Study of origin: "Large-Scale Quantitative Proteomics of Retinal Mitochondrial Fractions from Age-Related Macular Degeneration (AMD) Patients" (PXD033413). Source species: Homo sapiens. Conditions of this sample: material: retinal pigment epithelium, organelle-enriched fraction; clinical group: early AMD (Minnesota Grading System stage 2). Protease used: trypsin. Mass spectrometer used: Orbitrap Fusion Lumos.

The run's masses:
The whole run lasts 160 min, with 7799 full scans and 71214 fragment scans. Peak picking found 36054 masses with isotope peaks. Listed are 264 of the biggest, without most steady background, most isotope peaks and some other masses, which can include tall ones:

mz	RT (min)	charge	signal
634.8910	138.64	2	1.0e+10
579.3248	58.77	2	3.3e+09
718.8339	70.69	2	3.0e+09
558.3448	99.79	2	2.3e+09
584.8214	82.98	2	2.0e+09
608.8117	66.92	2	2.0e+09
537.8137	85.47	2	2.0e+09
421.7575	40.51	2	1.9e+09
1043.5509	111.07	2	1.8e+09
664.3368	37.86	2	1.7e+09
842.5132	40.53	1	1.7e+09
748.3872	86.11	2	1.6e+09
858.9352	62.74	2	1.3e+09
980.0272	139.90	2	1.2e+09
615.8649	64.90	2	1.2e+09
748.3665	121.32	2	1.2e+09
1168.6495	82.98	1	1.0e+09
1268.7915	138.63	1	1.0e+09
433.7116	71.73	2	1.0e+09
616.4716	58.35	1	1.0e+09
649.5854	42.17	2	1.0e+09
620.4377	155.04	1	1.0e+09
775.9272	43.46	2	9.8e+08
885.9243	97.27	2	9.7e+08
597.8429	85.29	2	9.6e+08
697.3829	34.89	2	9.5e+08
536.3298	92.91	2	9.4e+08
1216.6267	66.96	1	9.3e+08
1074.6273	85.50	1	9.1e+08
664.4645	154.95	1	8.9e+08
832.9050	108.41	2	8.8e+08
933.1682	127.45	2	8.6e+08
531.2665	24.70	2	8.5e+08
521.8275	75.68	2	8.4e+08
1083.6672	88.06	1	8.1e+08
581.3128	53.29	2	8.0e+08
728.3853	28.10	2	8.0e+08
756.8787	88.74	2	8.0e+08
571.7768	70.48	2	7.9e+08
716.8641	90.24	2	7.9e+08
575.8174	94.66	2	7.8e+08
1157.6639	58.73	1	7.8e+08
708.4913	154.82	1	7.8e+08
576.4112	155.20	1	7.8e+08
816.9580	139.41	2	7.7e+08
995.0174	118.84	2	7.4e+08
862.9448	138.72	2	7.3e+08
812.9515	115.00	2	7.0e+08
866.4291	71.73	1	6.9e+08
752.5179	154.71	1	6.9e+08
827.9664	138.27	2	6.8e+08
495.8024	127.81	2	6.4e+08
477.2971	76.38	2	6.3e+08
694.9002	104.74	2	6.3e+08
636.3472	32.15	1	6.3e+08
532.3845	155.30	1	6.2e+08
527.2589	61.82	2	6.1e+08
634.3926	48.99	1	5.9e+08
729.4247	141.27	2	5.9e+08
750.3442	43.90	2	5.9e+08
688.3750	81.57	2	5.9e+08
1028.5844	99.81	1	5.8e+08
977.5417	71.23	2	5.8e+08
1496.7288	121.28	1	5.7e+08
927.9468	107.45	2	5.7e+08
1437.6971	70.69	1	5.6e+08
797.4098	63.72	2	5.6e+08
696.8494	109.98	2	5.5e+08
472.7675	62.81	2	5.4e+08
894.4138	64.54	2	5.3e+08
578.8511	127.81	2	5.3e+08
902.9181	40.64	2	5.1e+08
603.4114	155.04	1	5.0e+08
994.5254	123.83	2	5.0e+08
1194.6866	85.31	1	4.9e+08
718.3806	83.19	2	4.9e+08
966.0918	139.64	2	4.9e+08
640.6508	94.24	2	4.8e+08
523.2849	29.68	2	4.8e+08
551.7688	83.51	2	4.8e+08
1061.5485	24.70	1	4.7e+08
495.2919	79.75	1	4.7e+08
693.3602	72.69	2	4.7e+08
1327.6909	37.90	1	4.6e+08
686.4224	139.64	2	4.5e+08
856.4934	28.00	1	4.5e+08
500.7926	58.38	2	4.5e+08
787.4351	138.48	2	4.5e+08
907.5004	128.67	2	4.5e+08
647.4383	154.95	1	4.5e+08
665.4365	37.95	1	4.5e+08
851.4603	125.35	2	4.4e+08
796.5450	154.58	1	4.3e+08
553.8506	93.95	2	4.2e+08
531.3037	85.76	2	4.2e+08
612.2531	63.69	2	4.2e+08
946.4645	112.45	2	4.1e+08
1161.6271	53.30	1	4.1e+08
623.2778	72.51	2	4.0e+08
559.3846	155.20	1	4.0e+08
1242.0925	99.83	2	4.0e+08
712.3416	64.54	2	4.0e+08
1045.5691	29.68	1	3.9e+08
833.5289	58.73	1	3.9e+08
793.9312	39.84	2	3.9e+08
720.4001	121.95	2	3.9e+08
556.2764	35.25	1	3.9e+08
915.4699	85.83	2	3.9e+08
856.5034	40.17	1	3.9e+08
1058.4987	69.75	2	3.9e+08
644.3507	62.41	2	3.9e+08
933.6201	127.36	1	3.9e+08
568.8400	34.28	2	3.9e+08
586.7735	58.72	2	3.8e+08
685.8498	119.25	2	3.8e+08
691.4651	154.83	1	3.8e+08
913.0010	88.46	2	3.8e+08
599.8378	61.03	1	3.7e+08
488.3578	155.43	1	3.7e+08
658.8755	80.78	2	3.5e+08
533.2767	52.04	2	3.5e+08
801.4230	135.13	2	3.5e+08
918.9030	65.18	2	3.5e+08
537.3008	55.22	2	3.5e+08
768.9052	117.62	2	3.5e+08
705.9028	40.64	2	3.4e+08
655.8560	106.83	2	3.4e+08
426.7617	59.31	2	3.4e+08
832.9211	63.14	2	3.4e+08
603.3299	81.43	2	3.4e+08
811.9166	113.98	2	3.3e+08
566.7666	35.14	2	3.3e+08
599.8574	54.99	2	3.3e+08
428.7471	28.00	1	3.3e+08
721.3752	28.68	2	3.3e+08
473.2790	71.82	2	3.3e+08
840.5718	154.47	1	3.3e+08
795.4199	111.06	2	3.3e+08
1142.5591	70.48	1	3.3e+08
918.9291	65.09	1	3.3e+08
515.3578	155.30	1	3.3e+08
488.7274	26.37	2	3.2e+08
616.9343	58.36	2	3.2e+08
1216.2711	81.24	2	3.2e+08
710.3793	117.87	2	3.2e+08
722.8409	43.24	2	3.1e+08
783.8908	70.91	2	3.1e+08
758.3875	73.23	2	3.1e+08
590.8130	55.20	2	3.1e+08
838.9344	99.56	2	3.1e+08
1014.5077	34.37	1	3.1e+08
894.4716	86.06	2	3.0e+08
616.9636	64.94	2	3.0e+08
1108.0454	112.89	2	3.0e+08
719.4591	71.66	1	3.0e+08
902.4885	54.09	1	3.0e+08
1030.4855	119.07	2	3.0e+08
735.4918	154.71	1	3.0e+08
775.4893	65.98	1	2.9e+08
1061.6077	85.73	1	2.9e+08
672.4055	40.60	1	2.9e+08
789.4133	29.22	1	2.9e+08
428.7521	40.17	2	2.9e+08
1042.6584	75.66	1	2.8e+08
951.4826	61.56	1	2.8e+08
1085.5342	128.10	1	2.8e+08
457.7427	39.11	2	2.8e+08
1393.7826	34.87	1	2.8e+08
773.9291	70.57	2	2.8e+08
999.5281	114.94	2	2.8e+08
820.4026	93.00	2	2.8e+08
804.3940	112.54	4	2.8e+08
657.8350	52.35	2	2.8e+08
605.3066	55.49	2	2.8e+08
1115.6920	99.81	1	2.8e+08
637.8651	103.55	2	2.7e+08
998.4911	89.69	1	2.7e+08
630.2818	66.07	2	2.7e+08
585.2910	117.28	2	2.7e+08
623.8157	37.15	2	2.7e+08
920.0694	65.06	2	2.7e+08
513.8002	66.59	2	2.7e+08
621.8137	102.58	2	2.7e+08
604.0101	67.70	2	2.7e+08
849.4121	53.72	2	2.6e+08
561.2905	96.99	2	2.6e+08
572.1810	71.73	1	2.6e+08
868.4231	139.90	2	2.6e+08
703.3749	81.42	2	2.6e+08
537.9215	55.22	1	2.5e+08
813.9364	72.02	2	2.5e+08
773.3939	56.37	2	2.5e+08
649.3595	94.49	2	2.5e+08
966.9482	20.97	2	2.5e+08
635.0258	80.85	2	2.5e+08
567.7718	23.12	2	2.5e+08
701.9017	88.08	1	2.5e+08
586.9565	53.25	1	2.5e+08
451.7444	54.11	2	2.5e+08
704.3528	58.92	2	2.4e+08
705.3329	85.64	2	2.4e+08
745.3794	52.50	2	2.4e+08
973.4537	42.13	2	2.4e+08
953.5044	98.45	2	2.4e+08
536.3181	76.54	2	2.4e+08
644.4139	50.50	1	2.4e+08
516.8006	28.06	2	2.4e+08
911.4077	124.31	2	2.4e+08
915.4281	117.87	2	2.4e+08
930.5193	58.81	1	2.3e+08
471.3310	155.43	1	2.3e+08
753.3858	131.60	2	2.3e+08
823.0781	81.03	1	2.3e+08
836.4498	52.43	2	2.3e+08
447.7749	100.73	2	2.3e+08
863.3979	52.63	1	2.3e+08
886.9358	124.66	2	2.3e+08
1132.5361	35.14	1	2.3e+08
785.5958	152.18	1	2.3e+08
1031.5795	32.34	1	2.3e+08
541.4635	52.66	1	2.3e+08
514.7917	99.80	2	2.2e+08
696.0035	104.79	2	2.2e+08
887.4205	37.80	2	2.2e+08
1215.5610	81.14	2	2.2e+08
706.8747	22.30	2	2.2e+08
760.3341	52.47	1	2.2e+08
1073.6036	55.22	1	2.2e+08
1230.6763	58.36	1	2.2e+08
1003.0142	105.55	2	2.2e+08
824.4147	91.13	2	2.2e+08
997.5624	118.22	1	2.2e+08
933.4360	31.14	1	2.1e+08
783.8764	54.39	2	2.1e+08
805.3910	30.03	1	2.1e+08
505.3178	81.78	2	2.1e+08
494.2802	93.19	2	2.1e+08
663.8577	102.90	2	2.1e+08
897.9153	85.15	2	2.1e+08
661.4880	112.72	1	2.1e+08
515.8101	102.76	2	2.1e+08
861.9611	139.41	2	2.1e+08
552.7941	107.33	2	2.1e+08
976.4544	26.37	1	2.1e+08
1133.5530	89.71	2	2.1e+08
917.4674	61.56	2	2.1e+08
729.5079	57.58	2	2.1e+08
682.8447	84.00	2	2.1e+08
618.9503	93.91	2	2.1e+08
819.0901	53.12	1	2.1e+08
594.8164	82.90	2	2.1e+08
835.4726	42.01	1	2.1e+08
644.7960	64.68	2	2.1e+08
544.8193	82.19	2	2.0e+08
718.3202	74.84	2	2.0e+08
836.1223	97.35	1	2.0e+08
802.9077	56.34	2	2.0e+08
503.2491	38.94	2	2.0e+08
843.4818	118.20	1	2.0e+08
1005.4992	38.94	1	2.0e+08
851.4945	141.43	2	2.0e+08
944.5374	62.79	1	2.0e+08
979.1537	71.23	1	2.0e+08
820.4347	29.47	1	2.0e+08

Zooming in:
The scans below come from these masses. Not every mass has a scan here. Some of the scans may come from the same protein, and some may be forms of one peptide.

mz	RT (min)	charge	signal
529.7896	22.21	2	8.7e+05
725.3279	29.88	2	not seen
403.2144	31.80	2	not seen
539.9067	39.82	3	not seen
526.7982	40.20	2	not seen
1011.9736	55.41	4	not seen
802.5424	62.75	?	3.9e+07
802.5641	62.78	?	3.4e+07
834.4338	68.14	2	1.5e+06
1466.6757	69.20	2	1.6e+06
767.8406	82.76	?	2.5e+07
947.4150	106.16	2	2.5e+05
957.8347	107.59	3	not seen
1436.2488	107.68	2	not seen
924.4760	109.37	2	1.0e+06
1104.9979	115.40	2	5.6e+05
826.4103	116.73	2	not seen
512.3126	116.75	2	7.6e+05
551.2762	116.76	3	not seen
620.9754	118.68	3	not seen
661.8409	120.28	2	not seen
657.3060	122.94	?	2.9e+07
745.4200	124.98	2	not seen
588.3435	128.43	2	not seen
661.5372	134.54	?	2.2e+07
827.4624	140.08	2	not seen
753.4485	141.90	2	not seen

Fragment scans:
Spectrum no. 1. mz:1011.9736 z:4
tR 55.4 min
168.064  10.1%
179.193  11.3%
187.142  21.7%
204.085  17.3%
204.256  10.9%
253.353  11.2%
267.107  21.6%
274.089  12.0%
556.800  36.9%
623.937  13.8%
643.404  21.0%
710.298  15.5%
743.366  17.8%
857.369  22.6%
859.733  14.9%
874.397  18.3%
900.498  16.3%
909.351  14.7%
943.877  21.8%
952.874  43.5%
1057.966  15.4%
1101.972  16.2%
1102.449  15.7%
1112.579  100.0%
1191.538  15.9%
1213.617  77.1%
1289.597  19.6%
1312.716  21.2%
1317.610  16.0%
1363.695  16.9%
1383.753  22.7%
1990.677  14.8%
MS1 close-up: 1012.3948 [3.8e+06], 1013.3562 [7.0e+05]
Sequences that fit:
- HEEVSQFKEEGDASEDSPLSSASSQAVTPDEQPTLGKK (confidence 0.90)
Fragment assignments:
1112.579  y10+
1213.617  y11+
952.874  b17++
556.800  y10++
1383.753  y13+
857.369  b7+
943.877  b17-H2O++
267.107  b2+
1312.716  y12+
643.404  y6+
743.366  y22+++
900.498  y8+
710.298  b6+
1057.966  b19++
909.351  b16++

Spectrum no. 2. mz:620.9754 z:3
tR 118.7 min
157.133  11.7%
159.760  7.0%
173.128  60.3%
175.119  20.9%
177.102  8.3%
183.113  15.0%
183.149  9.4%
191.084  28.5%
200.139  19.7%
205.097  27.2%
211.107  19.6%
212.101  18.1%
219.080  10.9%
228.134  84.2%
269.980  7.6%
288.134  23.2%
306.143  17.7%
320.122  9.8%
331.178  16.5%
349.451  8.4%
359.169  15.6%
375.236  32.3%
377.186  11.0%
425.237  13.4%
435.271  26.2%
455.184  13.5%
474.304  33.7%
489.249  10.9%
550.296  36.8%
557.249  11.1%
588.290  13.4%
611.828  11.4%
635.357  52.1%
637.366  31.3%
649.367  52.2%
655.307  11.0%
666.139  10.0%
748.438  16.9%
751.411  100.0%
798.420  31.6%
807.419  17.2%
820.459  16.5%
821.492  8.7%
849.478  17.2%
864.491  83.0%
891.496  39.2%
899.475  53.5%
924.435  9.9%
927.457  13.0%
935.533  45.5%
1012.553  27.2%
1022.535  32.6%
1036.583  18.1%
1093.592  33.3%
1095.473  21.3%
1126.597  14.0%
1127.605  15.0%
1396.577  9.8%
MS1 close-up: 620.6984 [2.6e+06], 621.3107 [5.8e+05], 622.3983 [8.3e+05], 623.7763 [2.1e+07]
Sequences that fit:
- TVTDHTPMETVVDIFR (confidence 0.90)
Fragment assignments:
173.128  a2+
649.367  y5+
550.296  y4+
435.271  y3+
1095.473  b10-H2O+
175.119  y1+
849.478  y7+
748.438  y6+
183.113  b2-H2O+
425.237  y7++
557.249  b10++
655.307  b6+

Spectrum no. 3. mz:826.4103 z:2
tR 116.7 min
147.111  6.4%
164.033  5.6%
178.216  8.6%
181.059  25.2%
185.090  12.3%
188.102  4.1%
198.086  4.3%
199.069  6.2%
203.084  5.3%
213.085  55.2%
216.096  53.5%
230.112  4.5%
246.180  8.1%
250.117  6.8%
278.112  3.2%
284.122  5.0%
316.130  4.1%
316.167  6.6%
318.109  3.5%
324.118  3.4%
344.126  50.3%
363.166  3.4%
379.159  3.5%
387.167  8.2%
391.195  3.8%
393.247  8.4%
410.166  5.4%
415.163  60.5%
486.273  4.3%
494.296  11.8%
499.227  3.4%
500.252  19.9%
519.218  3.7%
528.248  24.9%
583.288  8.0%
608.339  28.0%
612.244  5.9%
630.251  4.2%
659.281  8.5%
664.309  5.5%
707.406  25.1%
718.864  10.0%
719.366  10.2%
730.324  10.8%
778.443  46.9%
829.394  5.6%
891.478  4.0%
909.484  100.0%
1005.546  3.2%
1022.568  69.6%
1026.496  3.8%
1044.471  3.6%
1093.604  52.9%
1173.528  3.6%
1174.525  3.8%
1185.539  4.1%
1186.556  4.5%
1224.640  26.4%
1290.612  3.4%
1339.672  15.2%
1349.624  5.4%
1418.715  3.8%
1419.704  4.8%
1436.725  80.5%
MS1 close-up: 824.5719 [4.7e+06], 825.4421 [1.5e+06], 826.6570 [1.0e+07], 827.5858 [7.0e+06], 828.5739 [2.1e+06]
Sequences that fit:
- SQPDMAIMAVNTFVK (confidence 0.99)
Fragment assignments:
909.484  y8+
1436.725  y13+
1022.568  y9+
415.163  PDMA internal
213.085  PD internal
216.096  b2+
1093.604  y10+
344.126  PDM internal
778.443  y7+
608.339  y5+
1224.640  y11+
707.406  y6+
528.248  PDMAI internal
1339.672  y12+
185.090  PD-CO internal
494.296  y4+
719.366  y13++ isotope
718.864  y13++
393.247  y3+
246.180  y2+
316.167  MAI internal
147.111  y1+
199.069  b2-NH3+
612.244  b6-H2O+
410.166  b4-H2O+
203.084  MA internal
1419.704  y13-NH3+
198.086  b2-H2O+
630.251  b6+
188.102  a2+
891.478  y8-H2O+
1418.715  y13-H2O+
318.109  DMA internal
363.166  NTF internal
1005.546  y9-NH3+

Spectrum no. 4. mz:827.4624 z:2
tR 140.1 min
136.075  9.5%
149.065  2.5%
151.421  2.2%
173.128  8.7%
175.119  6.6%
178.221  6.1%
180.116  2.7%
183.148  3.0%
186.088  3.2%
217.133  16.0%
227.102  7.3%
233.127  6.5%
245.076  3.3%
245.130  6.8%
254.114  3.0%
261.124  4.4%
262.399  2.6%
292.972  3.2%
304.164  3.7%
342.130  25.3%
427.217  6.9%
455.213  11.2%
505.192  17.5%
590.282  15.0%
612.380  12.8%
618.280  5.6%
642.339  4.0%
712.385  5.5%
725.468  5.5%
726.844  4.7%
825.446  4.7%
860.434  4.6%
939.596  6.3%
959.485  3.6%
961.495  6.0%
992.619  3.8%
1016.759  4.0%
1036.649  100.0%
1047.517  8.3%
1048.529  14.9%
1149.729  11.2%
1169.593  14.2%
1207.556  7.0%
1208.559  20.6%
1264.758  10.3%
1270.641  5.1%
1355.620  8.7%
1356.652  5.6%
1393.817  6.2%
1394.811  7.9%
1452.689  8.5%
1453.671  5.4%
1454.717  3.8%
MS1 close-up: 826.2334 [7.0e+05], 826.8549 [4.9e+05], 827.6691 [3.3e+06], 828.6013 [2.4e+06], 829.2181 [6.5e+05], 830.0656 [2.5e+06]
Sequences that fit: unassigned

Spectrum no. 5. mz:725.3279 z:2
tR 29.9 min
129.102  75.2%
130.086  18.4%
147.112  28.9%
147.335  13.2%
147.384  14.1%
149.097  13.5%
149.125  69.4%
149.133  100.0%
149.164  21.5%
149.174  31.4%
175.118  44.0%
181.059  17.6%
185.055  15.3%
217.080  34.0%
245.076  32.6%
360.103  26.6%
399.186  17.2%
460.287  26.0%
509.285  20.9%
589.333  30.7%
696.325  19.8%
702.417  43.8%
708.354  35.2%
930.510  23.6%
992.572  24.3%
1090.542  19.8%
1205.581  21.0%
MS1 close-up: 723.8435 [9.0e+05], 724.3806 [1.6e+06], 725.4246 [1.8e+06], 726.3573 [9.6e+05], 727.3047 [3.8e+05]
Sequences that fit:
- DEDC(cam)DLLEGQKK (confidence 0.99)
Fragment assignments:
129.102  y1-H2O+
702.417  y6+
217.080  a2+
245.076  b2+
589.333  y5+
147.112  y1+
360.103  b3+
460.287  y4+
1205.581  y10+
130.086  y1-NH3+

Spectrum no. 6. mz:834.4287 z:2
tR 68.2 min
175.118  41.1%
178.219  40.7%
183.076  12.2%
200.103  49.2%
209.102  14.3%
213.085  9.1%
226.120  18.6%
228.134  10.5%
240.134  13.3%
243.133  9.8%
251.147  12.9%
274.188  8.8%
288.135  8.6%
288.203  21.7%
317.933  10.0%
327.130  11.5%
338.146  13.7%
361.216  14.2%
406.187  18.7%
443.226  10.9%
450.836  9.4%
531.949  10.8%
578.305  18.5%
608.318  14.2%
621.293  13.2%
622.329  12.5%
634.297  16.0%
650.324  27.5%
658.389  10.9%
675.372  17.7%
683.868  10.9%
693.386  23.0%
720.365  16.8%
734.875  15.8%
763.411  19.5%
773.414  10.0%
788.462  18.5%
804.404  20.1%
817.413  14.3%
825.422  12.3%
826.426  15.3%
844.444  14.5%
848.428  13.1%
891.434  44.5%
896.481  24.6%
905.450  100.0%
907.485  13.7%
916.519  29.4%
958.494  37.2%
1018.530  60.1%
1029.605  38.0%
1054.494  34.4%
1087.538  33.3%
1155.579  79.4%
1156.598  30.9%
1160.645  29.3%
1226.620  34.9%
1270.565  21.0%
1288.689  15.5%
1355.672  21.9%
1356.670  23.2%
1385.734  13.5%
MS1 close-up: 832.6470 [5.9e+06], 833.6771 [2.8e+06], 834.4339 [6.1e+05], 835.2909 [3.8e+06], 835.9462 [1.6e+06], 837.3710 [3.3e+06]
Sequences that fit:
- AQLEAHLGQVMESVR (confidence 0.99)
Fragment assignments:
905.450  y8+
1155.579  y10+
1018.530  y9+
200.103  b2+
175.118  y1+
1226.620  y11+
650.324  b6+
1356.670  y12+ isotope
1355.672  y12+
763.411  b7+
578.305  y10++
720.365  y6+
734.875  y13++
209.102  AH internal
361.216  y3+
338.146  EAH internal
621.293  y5+
848.428  y7+
622.329  a6+
825.422  parent-H2O++
183.076  b2-NH3+
228.134  QV internal
243.133  LE internal
274.188  y2+
Likely interfering peptide: GVNEDTYSGILDC(cam)AR/2 at m/z 835.38, with y3+ 406.187, y5+ 634.297, y7+ 804.404, y8+ 891.434, y9+ 1054.494, y11+ 1270.565

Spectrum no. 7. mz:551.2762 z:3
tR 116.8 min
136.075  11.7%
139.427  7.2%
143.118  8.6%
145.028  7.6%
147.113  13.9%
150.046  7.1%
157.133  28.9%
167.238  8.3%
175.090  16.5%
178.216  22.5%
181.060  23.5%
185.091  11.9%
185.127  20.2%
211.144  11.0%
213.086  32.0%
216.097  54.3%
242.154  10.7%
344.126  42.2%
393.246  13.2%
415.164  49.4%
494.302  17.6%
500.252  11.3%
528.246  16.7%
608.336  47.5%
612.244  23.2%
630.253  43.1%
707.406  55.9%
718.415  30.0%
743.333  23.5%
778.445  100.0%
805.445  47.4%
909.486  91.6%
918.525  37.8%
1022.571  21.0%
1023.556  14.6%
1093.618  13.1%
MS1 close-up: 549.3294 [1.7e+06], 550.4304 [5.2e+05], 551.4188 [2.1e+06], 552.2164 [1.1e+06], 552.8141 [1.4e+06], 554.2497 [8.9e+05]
The same neutral mass as scan 3, at another charge and at about the same time. Shared peaks include that scan's y3+, y4+, y5+, y6+, y7+, y8+, y9+ and y10+.
Sequences that fit:
- SQPDMAIMAVNTFVK (confidence 0.99)
Fragment assignments:
778.445  y7+
909.486  y8+
707.406  y6+
216.097  b2+
415.164  PDMA internal
608.336  y5+
630.253  b6+
344.126  PDM internal
213.086  PD internal
157.133  AI-CO internal
743.333  b7+
612.244  b6-H2O+
1022.571  y9+
185.127  AI internal
494.302  y4+
528.246  PDMAI internal
147.113  y1+
393.246  y3+
1093.618  y10+
185.091  PD-CO internal

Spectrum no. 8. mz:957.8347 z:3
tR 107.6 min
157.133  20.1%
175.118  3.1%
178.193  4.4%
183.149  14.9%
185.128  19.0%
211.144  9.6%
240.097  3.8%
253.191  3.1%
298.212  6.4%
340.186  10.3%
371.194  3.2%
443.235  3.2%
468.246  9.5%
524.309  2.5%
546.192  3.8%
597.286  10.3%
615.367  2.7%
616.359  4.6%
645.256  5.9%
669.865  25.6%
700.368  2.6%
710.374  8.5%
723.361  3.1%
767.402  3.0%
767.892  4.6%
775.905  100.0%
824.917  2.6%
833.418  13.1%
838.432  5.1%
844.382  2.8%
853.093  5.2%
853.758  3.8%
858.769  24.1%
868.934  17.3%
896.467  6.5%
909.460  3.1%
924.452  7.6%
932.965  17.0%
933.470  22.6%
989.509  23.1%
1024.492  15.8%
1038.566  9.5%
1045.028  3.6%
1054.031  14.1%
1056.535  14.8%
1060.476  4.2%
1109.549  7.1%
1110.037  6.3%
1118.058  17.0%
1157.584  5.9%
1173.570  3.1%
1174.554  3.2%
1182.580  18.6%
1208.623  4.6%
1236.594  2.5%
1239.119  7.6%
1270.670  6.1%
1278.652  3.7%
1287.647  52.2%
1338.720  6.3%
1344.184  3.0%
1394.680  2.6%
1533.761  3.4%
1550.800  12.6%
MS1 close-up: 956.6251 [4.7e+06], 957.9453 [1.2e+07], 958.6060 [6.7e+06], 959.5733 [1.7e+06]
Sequences that fit:
- ALLPLEQELQADPDSGRPLQGSLGPGGR (confidence 0.99)
Fragment assignments:
775.905  y16++
1287.647  y25++
669.865  y14++
858.769  y25+++
989.509  y20++
933.470  y19++ isotope
157.133  a2+
185.128  b2+
1182.580  y23++
868.934  y18++
1118.058  y22++
932.965  y19++
183.149  LP-CO internal
1054.031  y21++
833.418  y17++
1550.800  y16+
597.286  PLEQE internal
340.186  PLE internal
211.144  LP internal
468.246  PLEQ internal
1038.566  y11+
710.374  PLEQEL internal
924.452  y19-NH3++
1239.119  y24++
1109.549  y22-NH3++
896.467  y26+++
298.212  b3+
1338.720  y14+
1278.652  y25-H2O++
1045.028  y21-H2O++
371.194  LEQ internal
443.235  y5+
1173.570  y23-H2O++
175.118  y1+
1344.184  y26++
700.368  y8+

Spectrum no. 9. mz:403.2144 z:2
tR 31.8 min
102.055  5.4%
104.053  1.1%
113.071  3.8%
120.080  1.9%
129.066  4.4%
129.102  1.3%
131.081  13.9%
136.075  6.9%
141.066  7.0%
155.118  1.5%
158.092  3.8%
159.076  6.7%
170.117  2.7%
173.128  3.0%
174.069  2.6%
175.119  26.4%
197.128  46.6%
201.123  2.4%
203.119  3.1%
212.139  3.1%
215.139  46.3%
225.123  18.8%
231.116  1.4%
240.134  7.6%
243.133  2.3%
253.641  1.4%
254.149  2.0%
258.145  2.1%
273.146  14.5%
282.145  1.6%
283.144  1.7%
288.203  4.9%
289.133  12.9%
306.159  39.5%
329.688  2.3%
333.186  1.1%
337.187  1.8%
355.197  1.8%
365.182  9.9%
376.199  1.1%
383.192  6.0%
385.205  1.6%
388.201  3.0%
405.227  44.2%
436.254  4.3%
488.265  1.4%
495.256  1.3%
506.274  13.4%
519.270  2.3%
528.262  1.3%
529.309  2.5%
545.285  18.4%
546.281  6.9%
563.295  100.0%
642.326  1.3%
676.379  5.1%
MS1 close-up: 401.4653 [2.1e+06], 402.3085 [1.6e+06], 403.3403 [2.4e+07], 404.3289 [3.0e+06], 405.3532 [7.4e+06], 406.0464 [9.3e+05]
Sequences that fit:
- ELGTVMR (confidence 0.99)
Fragment assignments:
563.295  y5+
215.139  a2+
405.227  y3+
306.159  y2+
175.119  y1+
225.123  b2-H2O+
545.285  y5-H2O+
273.146  y5-H2O++
131.081  GT-CO internal
506.274  y4+
289.133  y2-NH3+
240.134  GTV-H2O internal
141.066  GT-H2O internal
159.076  GT internal
383.192  b4-H2O+
102.055  a1+
676.379  y6+
158.092  y1-NH3+
203.119  VM-CO internal
173.128  TV-CO internal
388.201  y3-NH3+
201.123  TV internal
243.133  b2+
329.688  y6-H2O++
258.145  GTV internal
282.145  b3-H2O+
253.641  y4++
488.265  y4-H2O+
231.116  VM internal
104.053  imm M

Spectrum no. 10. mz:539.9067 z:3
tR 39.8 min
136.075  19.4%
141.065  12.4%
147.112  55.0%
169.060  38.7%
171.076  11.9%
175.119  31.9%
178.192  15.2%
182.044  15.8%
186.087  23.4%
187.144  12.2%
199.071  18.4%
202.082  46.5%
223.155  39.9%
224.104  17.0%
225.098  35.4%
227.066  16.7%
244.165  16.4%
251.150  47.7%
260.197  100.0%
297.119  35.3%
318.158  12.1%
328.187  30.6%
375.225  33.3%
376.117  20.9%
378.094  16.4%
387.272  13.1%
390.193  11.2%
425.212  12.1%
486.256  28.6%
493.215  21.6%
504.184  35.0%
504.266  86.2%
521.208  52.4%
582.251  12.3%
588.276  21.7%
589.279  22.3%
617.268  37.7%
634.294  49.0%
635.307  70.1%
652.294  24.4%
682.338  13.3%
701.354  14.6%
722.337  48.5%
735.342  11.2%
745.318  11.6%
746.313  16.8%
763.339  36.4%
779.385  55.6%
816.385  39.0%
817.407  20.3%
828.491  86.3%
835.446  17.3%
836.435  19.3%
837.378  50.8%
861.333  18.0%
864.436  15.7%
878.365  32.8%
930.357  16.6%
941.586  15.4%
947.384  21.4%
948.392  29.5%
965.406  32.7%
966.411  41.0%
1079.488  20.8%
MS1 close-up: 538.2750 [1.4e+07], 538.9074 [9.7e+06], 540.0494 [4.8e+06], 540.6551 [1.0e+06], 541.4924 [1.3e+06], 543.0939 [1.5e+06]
Sequences that fit:
- EGQSHLEDSMEDLK (confidence 0.99)
Fragment assignments:
260.197  y2+
504.266  y4+
635.307  y5+
147.112  y1+
521.208  b5-H2O+
837.378  y7+
634.294  b6-H2O+
722.337  y6+
251.150  HL internal
966.411  y8+
223.155  HL-CO internal
169.060  b2-H2O+
763.339  b7-H2O+
225.098  SH internal
297.119  b3-H2O+
375.225  y3+
878.365  b8-H2O+
965.406  b9-H2O+
948.392  y8-H2O+
486.256  y4-H2O+
652.294  b6+
186.087  GQ internal
376.117  MED internal
1079.488  y9+
318.158  y5++

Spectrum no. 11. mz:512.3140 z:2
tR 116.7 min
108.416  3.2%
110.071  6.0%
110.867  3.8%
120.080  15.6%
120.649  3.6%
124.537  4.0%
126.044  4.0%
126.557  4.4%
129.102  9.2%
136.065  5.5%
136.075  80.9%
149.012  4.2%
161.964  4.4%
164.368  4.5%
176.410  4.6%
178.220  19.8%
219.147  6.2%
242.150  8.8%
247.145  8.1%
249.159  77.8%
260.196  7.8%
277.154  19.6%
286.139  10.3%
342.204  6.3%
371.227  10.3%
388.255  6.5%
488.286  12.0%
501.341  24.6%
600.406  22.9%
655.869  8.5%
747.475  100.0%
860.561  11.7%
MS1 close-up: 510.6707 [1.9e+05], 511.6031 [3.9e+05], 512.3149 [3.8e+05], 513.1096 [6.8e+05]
Sequences that fit:
- YLFVLQLK (confidence 0.99)
Fragment assignments:
747.475  y6+
136.075  imm Y
249.159  a2+
501.341  y4+
600.406  y5+
277.154  b2+
120.080  imm F
488.286  FVLQ internal
860.561  y7+
371.227  y3-NH3+
129.102  y1-H2O+
242.150  LQ internal
247.145  FV internal
260.196  y2+
388.255  y3+
219.147  FV-CO internal

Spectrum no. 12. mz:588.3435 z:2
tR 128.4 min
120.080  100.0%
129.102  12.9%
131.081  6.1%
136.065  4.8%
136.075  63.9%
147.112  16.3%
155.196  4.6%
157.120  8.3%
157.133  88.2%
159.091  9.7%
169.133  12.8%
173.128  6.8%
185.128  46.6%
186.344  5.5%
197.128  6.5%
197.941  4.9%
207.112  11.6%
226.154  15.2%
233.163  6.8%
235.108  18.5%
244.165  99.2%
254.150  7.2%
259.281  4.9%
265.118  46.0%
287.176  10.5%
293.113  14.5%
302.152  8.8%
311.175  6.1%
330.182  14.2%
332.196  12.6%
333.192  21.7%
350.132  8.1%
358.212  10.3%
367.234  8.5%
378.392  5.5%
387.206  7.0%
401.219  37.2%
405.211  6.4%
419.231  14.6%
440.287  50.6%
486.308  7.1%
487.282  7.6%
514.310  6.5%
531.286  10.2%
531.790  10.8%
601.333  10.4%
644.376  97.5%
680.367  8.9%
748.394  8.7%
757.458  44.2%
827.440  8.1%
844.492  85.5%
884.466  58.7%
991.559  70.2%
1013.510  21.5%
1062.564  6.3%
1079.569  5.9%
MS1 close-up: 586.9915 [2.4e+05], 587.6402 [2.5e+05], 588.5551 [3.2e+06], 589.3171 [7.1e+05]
Sequences that fit:
- ALFSIGFPVPK (confidence 0.99)
Fragment assignments:
120.080  imm F
244.165  y2+
644.376  y6+
157.133  a2+
844.492  y8+
991.559  y9+
440.287  y4+
185.128  b2+
757.458  y7+
401.219  b4-H2O+
235.108  FS internal
147.112  y1+
226.154  y2-H2O+
419.231  b4+
129.102  y1-H2O+
169.133  PV-CO internal
332.196  b3+
207.112  FS-CO internal
487.282  y9-H2O++
197.128  PV internal
405.211  FSIG internal

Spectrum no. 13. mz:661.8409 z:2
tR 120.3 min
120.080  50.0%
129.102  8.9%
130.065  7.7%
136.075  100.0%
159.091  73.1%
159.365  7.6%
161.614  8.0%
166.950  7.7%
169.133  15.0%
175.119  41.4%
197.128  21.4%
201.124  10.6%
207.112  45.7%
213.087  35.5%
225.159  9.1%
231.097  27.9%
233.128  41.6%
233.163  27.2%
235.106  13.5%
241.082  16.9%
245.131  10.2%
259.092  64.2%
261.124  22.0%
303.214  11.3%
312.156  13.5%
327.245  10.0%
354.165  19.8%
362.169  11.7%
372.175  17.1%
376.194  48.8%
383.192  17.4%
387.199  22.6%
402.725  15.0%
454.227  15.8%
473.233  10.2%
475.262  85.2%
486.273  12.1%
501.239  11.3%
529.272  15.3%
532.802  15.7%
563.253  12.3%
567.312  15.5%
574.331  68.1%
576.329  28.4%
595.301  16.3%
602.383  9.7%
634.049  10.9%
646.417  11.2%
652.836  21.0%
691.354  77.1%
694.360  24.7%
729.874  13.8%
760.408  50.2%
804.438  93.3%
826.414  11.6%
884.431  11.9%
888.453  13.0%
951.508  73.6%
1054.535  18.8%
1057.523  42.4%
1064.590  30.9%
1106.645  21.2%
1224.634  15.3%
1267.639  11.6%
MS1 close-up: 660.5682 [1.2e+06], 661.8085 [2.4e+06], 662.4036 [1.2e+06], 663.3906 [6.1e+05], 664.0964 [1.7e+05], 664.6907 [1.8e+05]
Sequences that fit:
- EELFLDLC(cam)KR (confidence 0.99)
Fragment assignments:
804.438  y6+
691.354  y5+
951.508  y7+
259.092  b2+
120.080  imm F
175.119  y1+
1064.590  y8+
576.329  y4+
231.097  a2+
652.836  parent-H2O++
354.165  b3-H2O+
372.175  b3+
241.082  b2-H2O+
532.802  y8++
402.725  y6++
303.214  y2+
501.239  b4-H2O+

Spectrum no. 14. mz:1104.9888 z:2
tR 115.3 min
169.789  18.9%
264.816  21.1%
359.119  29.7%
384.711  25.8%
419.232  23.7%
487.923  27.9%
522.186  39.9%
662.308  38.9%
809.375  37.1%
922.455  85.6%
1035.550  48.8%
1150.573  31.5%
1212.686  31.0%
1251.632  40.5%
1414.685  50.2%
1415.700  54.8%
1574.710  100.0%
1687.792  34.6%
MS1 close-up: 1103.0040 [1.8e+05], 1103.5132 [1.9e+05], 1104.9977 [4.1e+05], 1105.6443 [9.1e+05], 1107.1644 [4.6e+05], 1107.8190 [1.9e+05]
Sequences that fit:
- YDQDLC(cam)YTDILFTEQER (confidence 0.99)
Fragment assignments:
1574.710  y12+
922.455  y7+
1415.700  y11+ isotope
1414.685  y11+
1035.550  y8+
1251.632  y10+
522.186  b4+
662.308  y5+
809.375  y6+
1687.792  y13+
1150.573  y9+
359.119  DQD internal

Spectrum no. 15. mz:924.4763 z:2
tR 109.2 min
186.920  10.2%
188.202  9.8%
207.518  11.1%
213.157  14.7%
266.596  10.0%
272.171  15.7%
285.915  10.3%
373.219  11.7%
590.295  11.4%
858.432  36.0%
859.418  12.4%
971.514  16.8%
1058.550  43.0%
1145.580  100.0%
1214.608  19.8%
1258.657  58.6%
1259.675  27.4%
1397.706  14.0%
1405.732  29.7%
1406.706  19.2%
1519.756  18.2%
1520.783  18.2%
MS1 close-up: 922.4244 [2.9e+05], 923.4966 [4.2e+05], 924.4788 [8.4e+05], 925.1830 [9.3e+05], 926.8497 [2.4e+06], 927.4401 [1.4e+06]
Sequences that fit:
- ISQNFLSSINEEITPR (confidence 0.99)
Fragment assignments:
1145.580  y10+
1258.657  y11+
1058.550  y9+
858.432  y7+
1405.732  y12+
1519.756  y13+
971.514  y8+
272.171  y2+
859.418  b8-H2O+
373.219  y3+
590.295  b5+

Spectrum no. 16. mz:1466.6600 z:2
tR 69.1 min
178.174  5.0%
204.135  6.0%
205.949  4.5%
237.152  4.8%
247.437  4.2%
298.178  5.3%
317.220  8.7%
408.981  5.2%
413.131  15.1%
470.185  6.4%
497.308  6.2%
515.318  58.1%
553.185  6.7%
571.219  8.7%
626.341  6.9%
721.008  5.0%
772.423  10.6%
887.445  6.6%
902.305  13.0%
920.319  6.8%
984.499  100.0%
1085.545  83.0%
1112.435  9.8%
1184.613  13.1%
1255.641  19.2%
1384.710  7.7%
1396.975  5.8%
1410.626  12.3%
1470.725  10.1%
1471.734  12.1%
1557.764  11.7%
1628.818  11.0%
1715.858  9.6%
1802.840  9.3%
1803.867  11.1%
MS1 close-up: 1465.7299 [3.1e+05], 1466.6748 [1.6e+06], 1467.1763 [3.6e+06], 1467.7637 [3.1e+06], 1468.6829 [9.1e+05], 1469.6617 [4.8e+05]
Sequences that fit:
- EEGDASEDSPLSSASSQAVTPDEQPTLGK (confidence 0.99)
Fragment assignments:
984.499  y9+
1085.545  y10+
515.318  y5+
1255.641  y12+
413.131  b4-H2O+
1184.613  y11+
902.305  b9-H2O+
1471.734  y14+ isotope
1557.764  y15+
1628.818  y16+
772.423  y7+
1470.725  y14+
1112.435  b11-H2O+
1715.858  y17+
317.220  y3+
626.341  y6-NH3+
920.319  b9+
887.445  y8+
470.185  PDEQ internal
497.308  y5-H2O+
204.135  y2+
298.178  SPL internal

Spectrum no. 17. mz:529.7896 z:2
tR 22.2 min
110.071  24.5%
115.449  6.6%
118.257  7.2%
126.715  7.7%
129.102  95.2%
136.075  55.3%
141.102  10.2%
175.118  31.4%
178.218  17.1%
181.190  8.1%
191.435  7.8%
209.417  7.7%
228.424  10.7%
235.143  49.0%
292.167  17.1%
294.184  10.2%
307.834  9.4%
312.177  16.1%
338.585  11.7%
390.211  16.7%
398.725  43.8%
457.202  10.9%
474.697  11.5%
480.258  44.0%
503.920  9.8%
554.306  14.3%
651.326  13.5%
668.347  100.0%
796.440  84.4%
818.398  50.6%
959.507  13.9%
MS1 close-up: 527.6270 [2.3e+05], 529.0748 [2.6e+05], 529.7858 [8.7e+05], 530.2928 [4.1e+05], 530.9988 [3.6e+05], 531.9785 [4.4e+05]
Sequences that fit:
- VYKNELHR (confidence 0.99)
Fragment assignments:
668.347  y5+
796.440  y6+
136.075  imm Y
235.143  a2+
480.258  y7++
398.725  y6++
175.118  y1+
110.071  imm H
292.167  YK internal
390.211  y6-NH3++
312.177  y2+
554.306  y4+
959.507  y7+
651.326  y5-NH3+

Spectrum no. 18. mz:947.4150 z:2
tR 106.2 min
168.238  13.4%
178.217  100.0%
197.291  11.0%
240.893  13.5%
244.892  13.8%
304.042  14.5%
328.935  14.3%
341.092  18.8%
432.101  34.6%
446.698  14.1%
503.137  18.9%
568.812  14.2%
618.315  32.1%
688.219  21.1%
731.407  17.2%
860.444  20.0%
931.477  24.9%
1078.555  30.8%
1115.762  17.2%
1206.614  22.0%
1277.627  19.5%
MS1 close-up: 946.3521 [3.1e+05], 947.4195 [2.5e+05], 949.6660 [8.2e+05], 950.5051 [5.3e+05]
Sequences that fit:
- C(pyrocam)C(cam)QANAQFAEISENLR (confidence 0.90)
Fragment assignments:
432.101  b3+
618.315  y5+
1078.555  y9+
931.477  y8+
1206.614  y10+
688.219  b6+
860.444  y7+
1277.627  y11+
503.137  b4+
731.407  y6+
304.042  b2+

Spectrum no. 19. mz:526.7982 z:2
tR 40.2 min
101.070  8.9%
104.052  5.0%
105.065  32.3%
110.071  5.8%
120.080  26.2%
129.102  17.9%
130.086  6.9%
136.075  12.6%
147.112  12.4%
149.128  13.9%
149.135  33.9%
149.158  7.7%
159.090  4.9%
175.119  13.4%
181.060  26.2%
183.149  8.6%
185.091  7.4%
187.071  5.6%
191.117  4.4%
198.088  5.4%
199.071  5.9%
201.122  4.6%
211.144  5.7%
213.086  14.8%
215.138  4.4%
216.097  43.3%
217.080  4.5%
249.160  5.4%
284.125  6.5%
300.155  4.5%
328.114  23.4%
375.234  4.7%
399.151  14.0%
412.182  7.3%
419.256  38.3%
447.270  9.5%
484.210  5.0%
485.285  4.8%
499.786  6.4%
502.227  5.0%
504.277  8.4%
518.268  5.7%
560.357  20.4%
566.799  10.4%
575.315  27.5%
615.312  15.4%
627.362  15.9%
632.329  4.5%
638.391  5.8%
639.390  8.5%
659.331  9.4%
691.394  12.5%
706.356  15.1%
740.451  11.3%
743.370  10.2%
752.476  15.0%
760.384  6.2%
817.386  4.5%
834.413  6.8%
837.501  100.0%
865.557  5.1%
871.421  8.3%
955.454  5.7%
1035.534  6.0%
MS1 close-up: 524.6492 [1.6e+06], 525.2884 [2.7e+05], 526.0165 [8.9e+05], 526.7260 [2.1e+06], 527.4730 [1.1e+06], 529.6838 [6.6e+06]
Sequences that fit:
- SQPLVHLMK (confidence 0.99)
Fragment assignments:
837.501  y7+
216.097  b2+
419.256  y7++
560.357  PLVHL internal
129.102  y1-H2O+
627.362  y5+
691.394  PLVHLM internal
147.112  y1+
740.451  y6+
447.270  PLVH internal
101.070  imm Q
130.086  y1-NH3+
199.071  b2-NH3+
110.071  imm H
198.088  b2-H2O+
104.052  imm M
Likely interfering peptide: ERESLQQMAEVTR/3 at m/z 526.26, with y1+ 175.119, y3+ 375.234, b4+ 502.227, y4+ 504.277, y5+ 575.315, b5+ 615.312, y6+ 706.356, b6+ 743.370, y7+ 834.413, b7+ 871.421

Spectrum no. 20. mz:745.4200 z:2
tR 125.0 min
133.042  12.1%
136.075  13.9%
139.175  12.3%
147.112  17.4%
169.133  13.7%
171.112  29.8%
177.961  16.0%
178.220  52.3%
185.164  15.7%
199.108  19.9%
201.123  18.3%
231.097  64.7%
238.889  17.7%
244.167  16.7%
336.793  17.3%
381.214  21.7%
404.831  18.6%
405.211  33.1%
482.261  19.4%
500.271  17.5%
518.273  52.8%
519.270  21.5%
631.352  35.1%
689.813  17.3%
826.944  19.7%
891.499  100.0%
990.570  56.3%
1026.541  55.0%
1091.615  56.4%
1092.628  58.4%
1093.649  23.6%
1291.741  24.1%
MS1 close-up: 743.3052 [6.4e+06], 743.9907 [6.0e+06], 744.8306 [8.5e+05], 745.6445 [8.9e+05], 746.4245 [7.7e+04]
Sequences that fit:
- TPSLTVFLLGQSAR (confidence 0.90)
Fragment assignments:
891.499  y8+
1092.628  y10+ isotope
1091.615  y10+
990.570  y9+
518.273  y5+
631.352  y6+
171.112  a2+
1291.741  y12+
381.214  b4-H2O+
199.108  b2+
482.261  b5-H2O+
201.123  SL internal
500.271  b5+

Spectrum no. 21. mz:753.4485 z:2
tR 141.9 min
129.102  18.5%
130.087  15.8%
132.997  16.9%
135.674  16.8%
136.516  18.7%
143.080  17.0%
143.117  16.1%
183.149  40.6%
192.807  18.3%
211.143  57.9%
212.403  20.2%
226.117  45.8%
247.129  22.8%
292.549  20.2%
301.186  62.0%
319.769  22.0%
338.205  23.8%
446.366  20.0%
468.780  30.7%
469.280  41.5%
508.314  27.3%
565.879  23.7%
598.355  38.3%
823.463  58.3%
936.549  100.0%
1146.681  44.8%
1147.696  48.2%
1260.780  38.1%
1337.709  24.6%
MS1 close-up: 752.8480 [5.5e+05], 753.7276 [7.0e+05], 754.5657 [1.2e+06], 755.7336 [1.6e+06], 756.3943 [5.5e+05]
Sequences that fit:
- LERPLVDLPLLLD (confidence 0.80)
Fragment assignments:
936.549  b8+
823.463  b7+
1146.681  b10+
468.780  b8++
247.129  y2+

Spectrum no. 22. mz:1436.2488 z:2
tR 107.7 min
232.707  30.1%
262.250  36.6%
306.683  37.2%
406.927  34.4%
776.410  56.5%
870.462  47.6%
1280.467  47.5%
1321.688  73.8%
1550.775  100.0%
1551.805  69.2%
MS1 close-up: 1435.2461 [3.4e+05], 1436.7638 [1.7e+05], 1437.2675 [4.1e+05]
Sequences that fit:
- ALLPLEQELQADPDSGRPLQGSLGPGGR (confidence 0.60)
Fragment assignments:
1550.775  y16+
1321.688  b12+

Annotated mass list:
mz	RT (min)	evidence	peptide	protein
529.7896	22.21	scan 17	VYKNELHR	MFN2
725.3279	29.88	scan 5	DEDC(cam)DLLEGQKK	ODR4
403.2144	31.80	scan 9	ELGTVMR	CALM1 (or a close relative)
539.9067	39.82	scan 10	EGQSHLEDSMEDLK	TMCC2
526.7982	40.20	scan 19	SQPLVHLMK	SEC24B
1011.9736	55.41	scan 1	HEEVSQFKEEGDASEDSPLSSASSQAVTPDEQPTLGKK	ERMN
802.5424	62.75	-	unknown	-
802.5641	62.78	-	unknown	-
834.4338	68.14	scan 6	AQLEAHLGQVMESVR	GOLGA2
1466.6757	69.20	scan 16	EEGDASEDSPLSSASSQAVTPDEQPTLGK	ERMN
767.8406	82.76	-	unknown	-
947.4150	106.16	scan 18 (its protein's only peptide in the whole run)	C(pyrocam)C(cam)QANAQFAEISENLR	BCR (rests on one peptide)
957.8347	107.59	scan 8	ALLPLEQELQADPDSGRPLQGSLGPGGR	PEX10
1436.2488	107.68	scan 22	ALLPLEQELQADPDSGRPLQGSLGPGGR (uncertain)	PEX10, if the peptide is right
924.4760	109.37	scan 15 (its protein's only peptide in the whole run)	ISQNFLSSINEEITPR	BCR (rests on one peptide)
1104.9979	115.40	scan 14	YDQDLC(cam)YTDILFTEQER	EFTUD2
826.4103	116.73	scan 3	SQPDMAIMAVNTFVK	AP1B1
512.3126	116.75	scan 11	YLFVLQLK	EPB41L5
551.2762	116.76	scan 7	SQPDMAIMAVNTFVK	AP1B1
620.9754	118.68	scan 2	TVTDHTPMETVVDIFR	CLCN4
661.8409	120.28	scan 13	EELFLDLC(cam)KR	RAB21
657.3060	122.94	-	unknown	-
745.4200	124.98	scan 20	TPSLTVFLLGQSAR	POLR2A
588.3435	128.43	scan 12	ALFSIGFPVPK	ACAD11
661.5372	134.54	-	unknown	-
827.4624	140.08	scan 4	unknown	-
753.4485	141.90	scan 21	LERPLVDLPLLLD (uncertain)	PANK4, if the peptide is right

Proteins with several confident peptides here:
- Scans 1 and 16: 2 peptides of Ermin (ERMN, Q8TAM6). These scans cover residues 210-247 of its 284 residues.
- Scans 15 and 18: 2 peptides of Breakpoint cluster region protein (BCR, P11274). These scans cover residues 608-623 and 680-695 of its 1271 residues.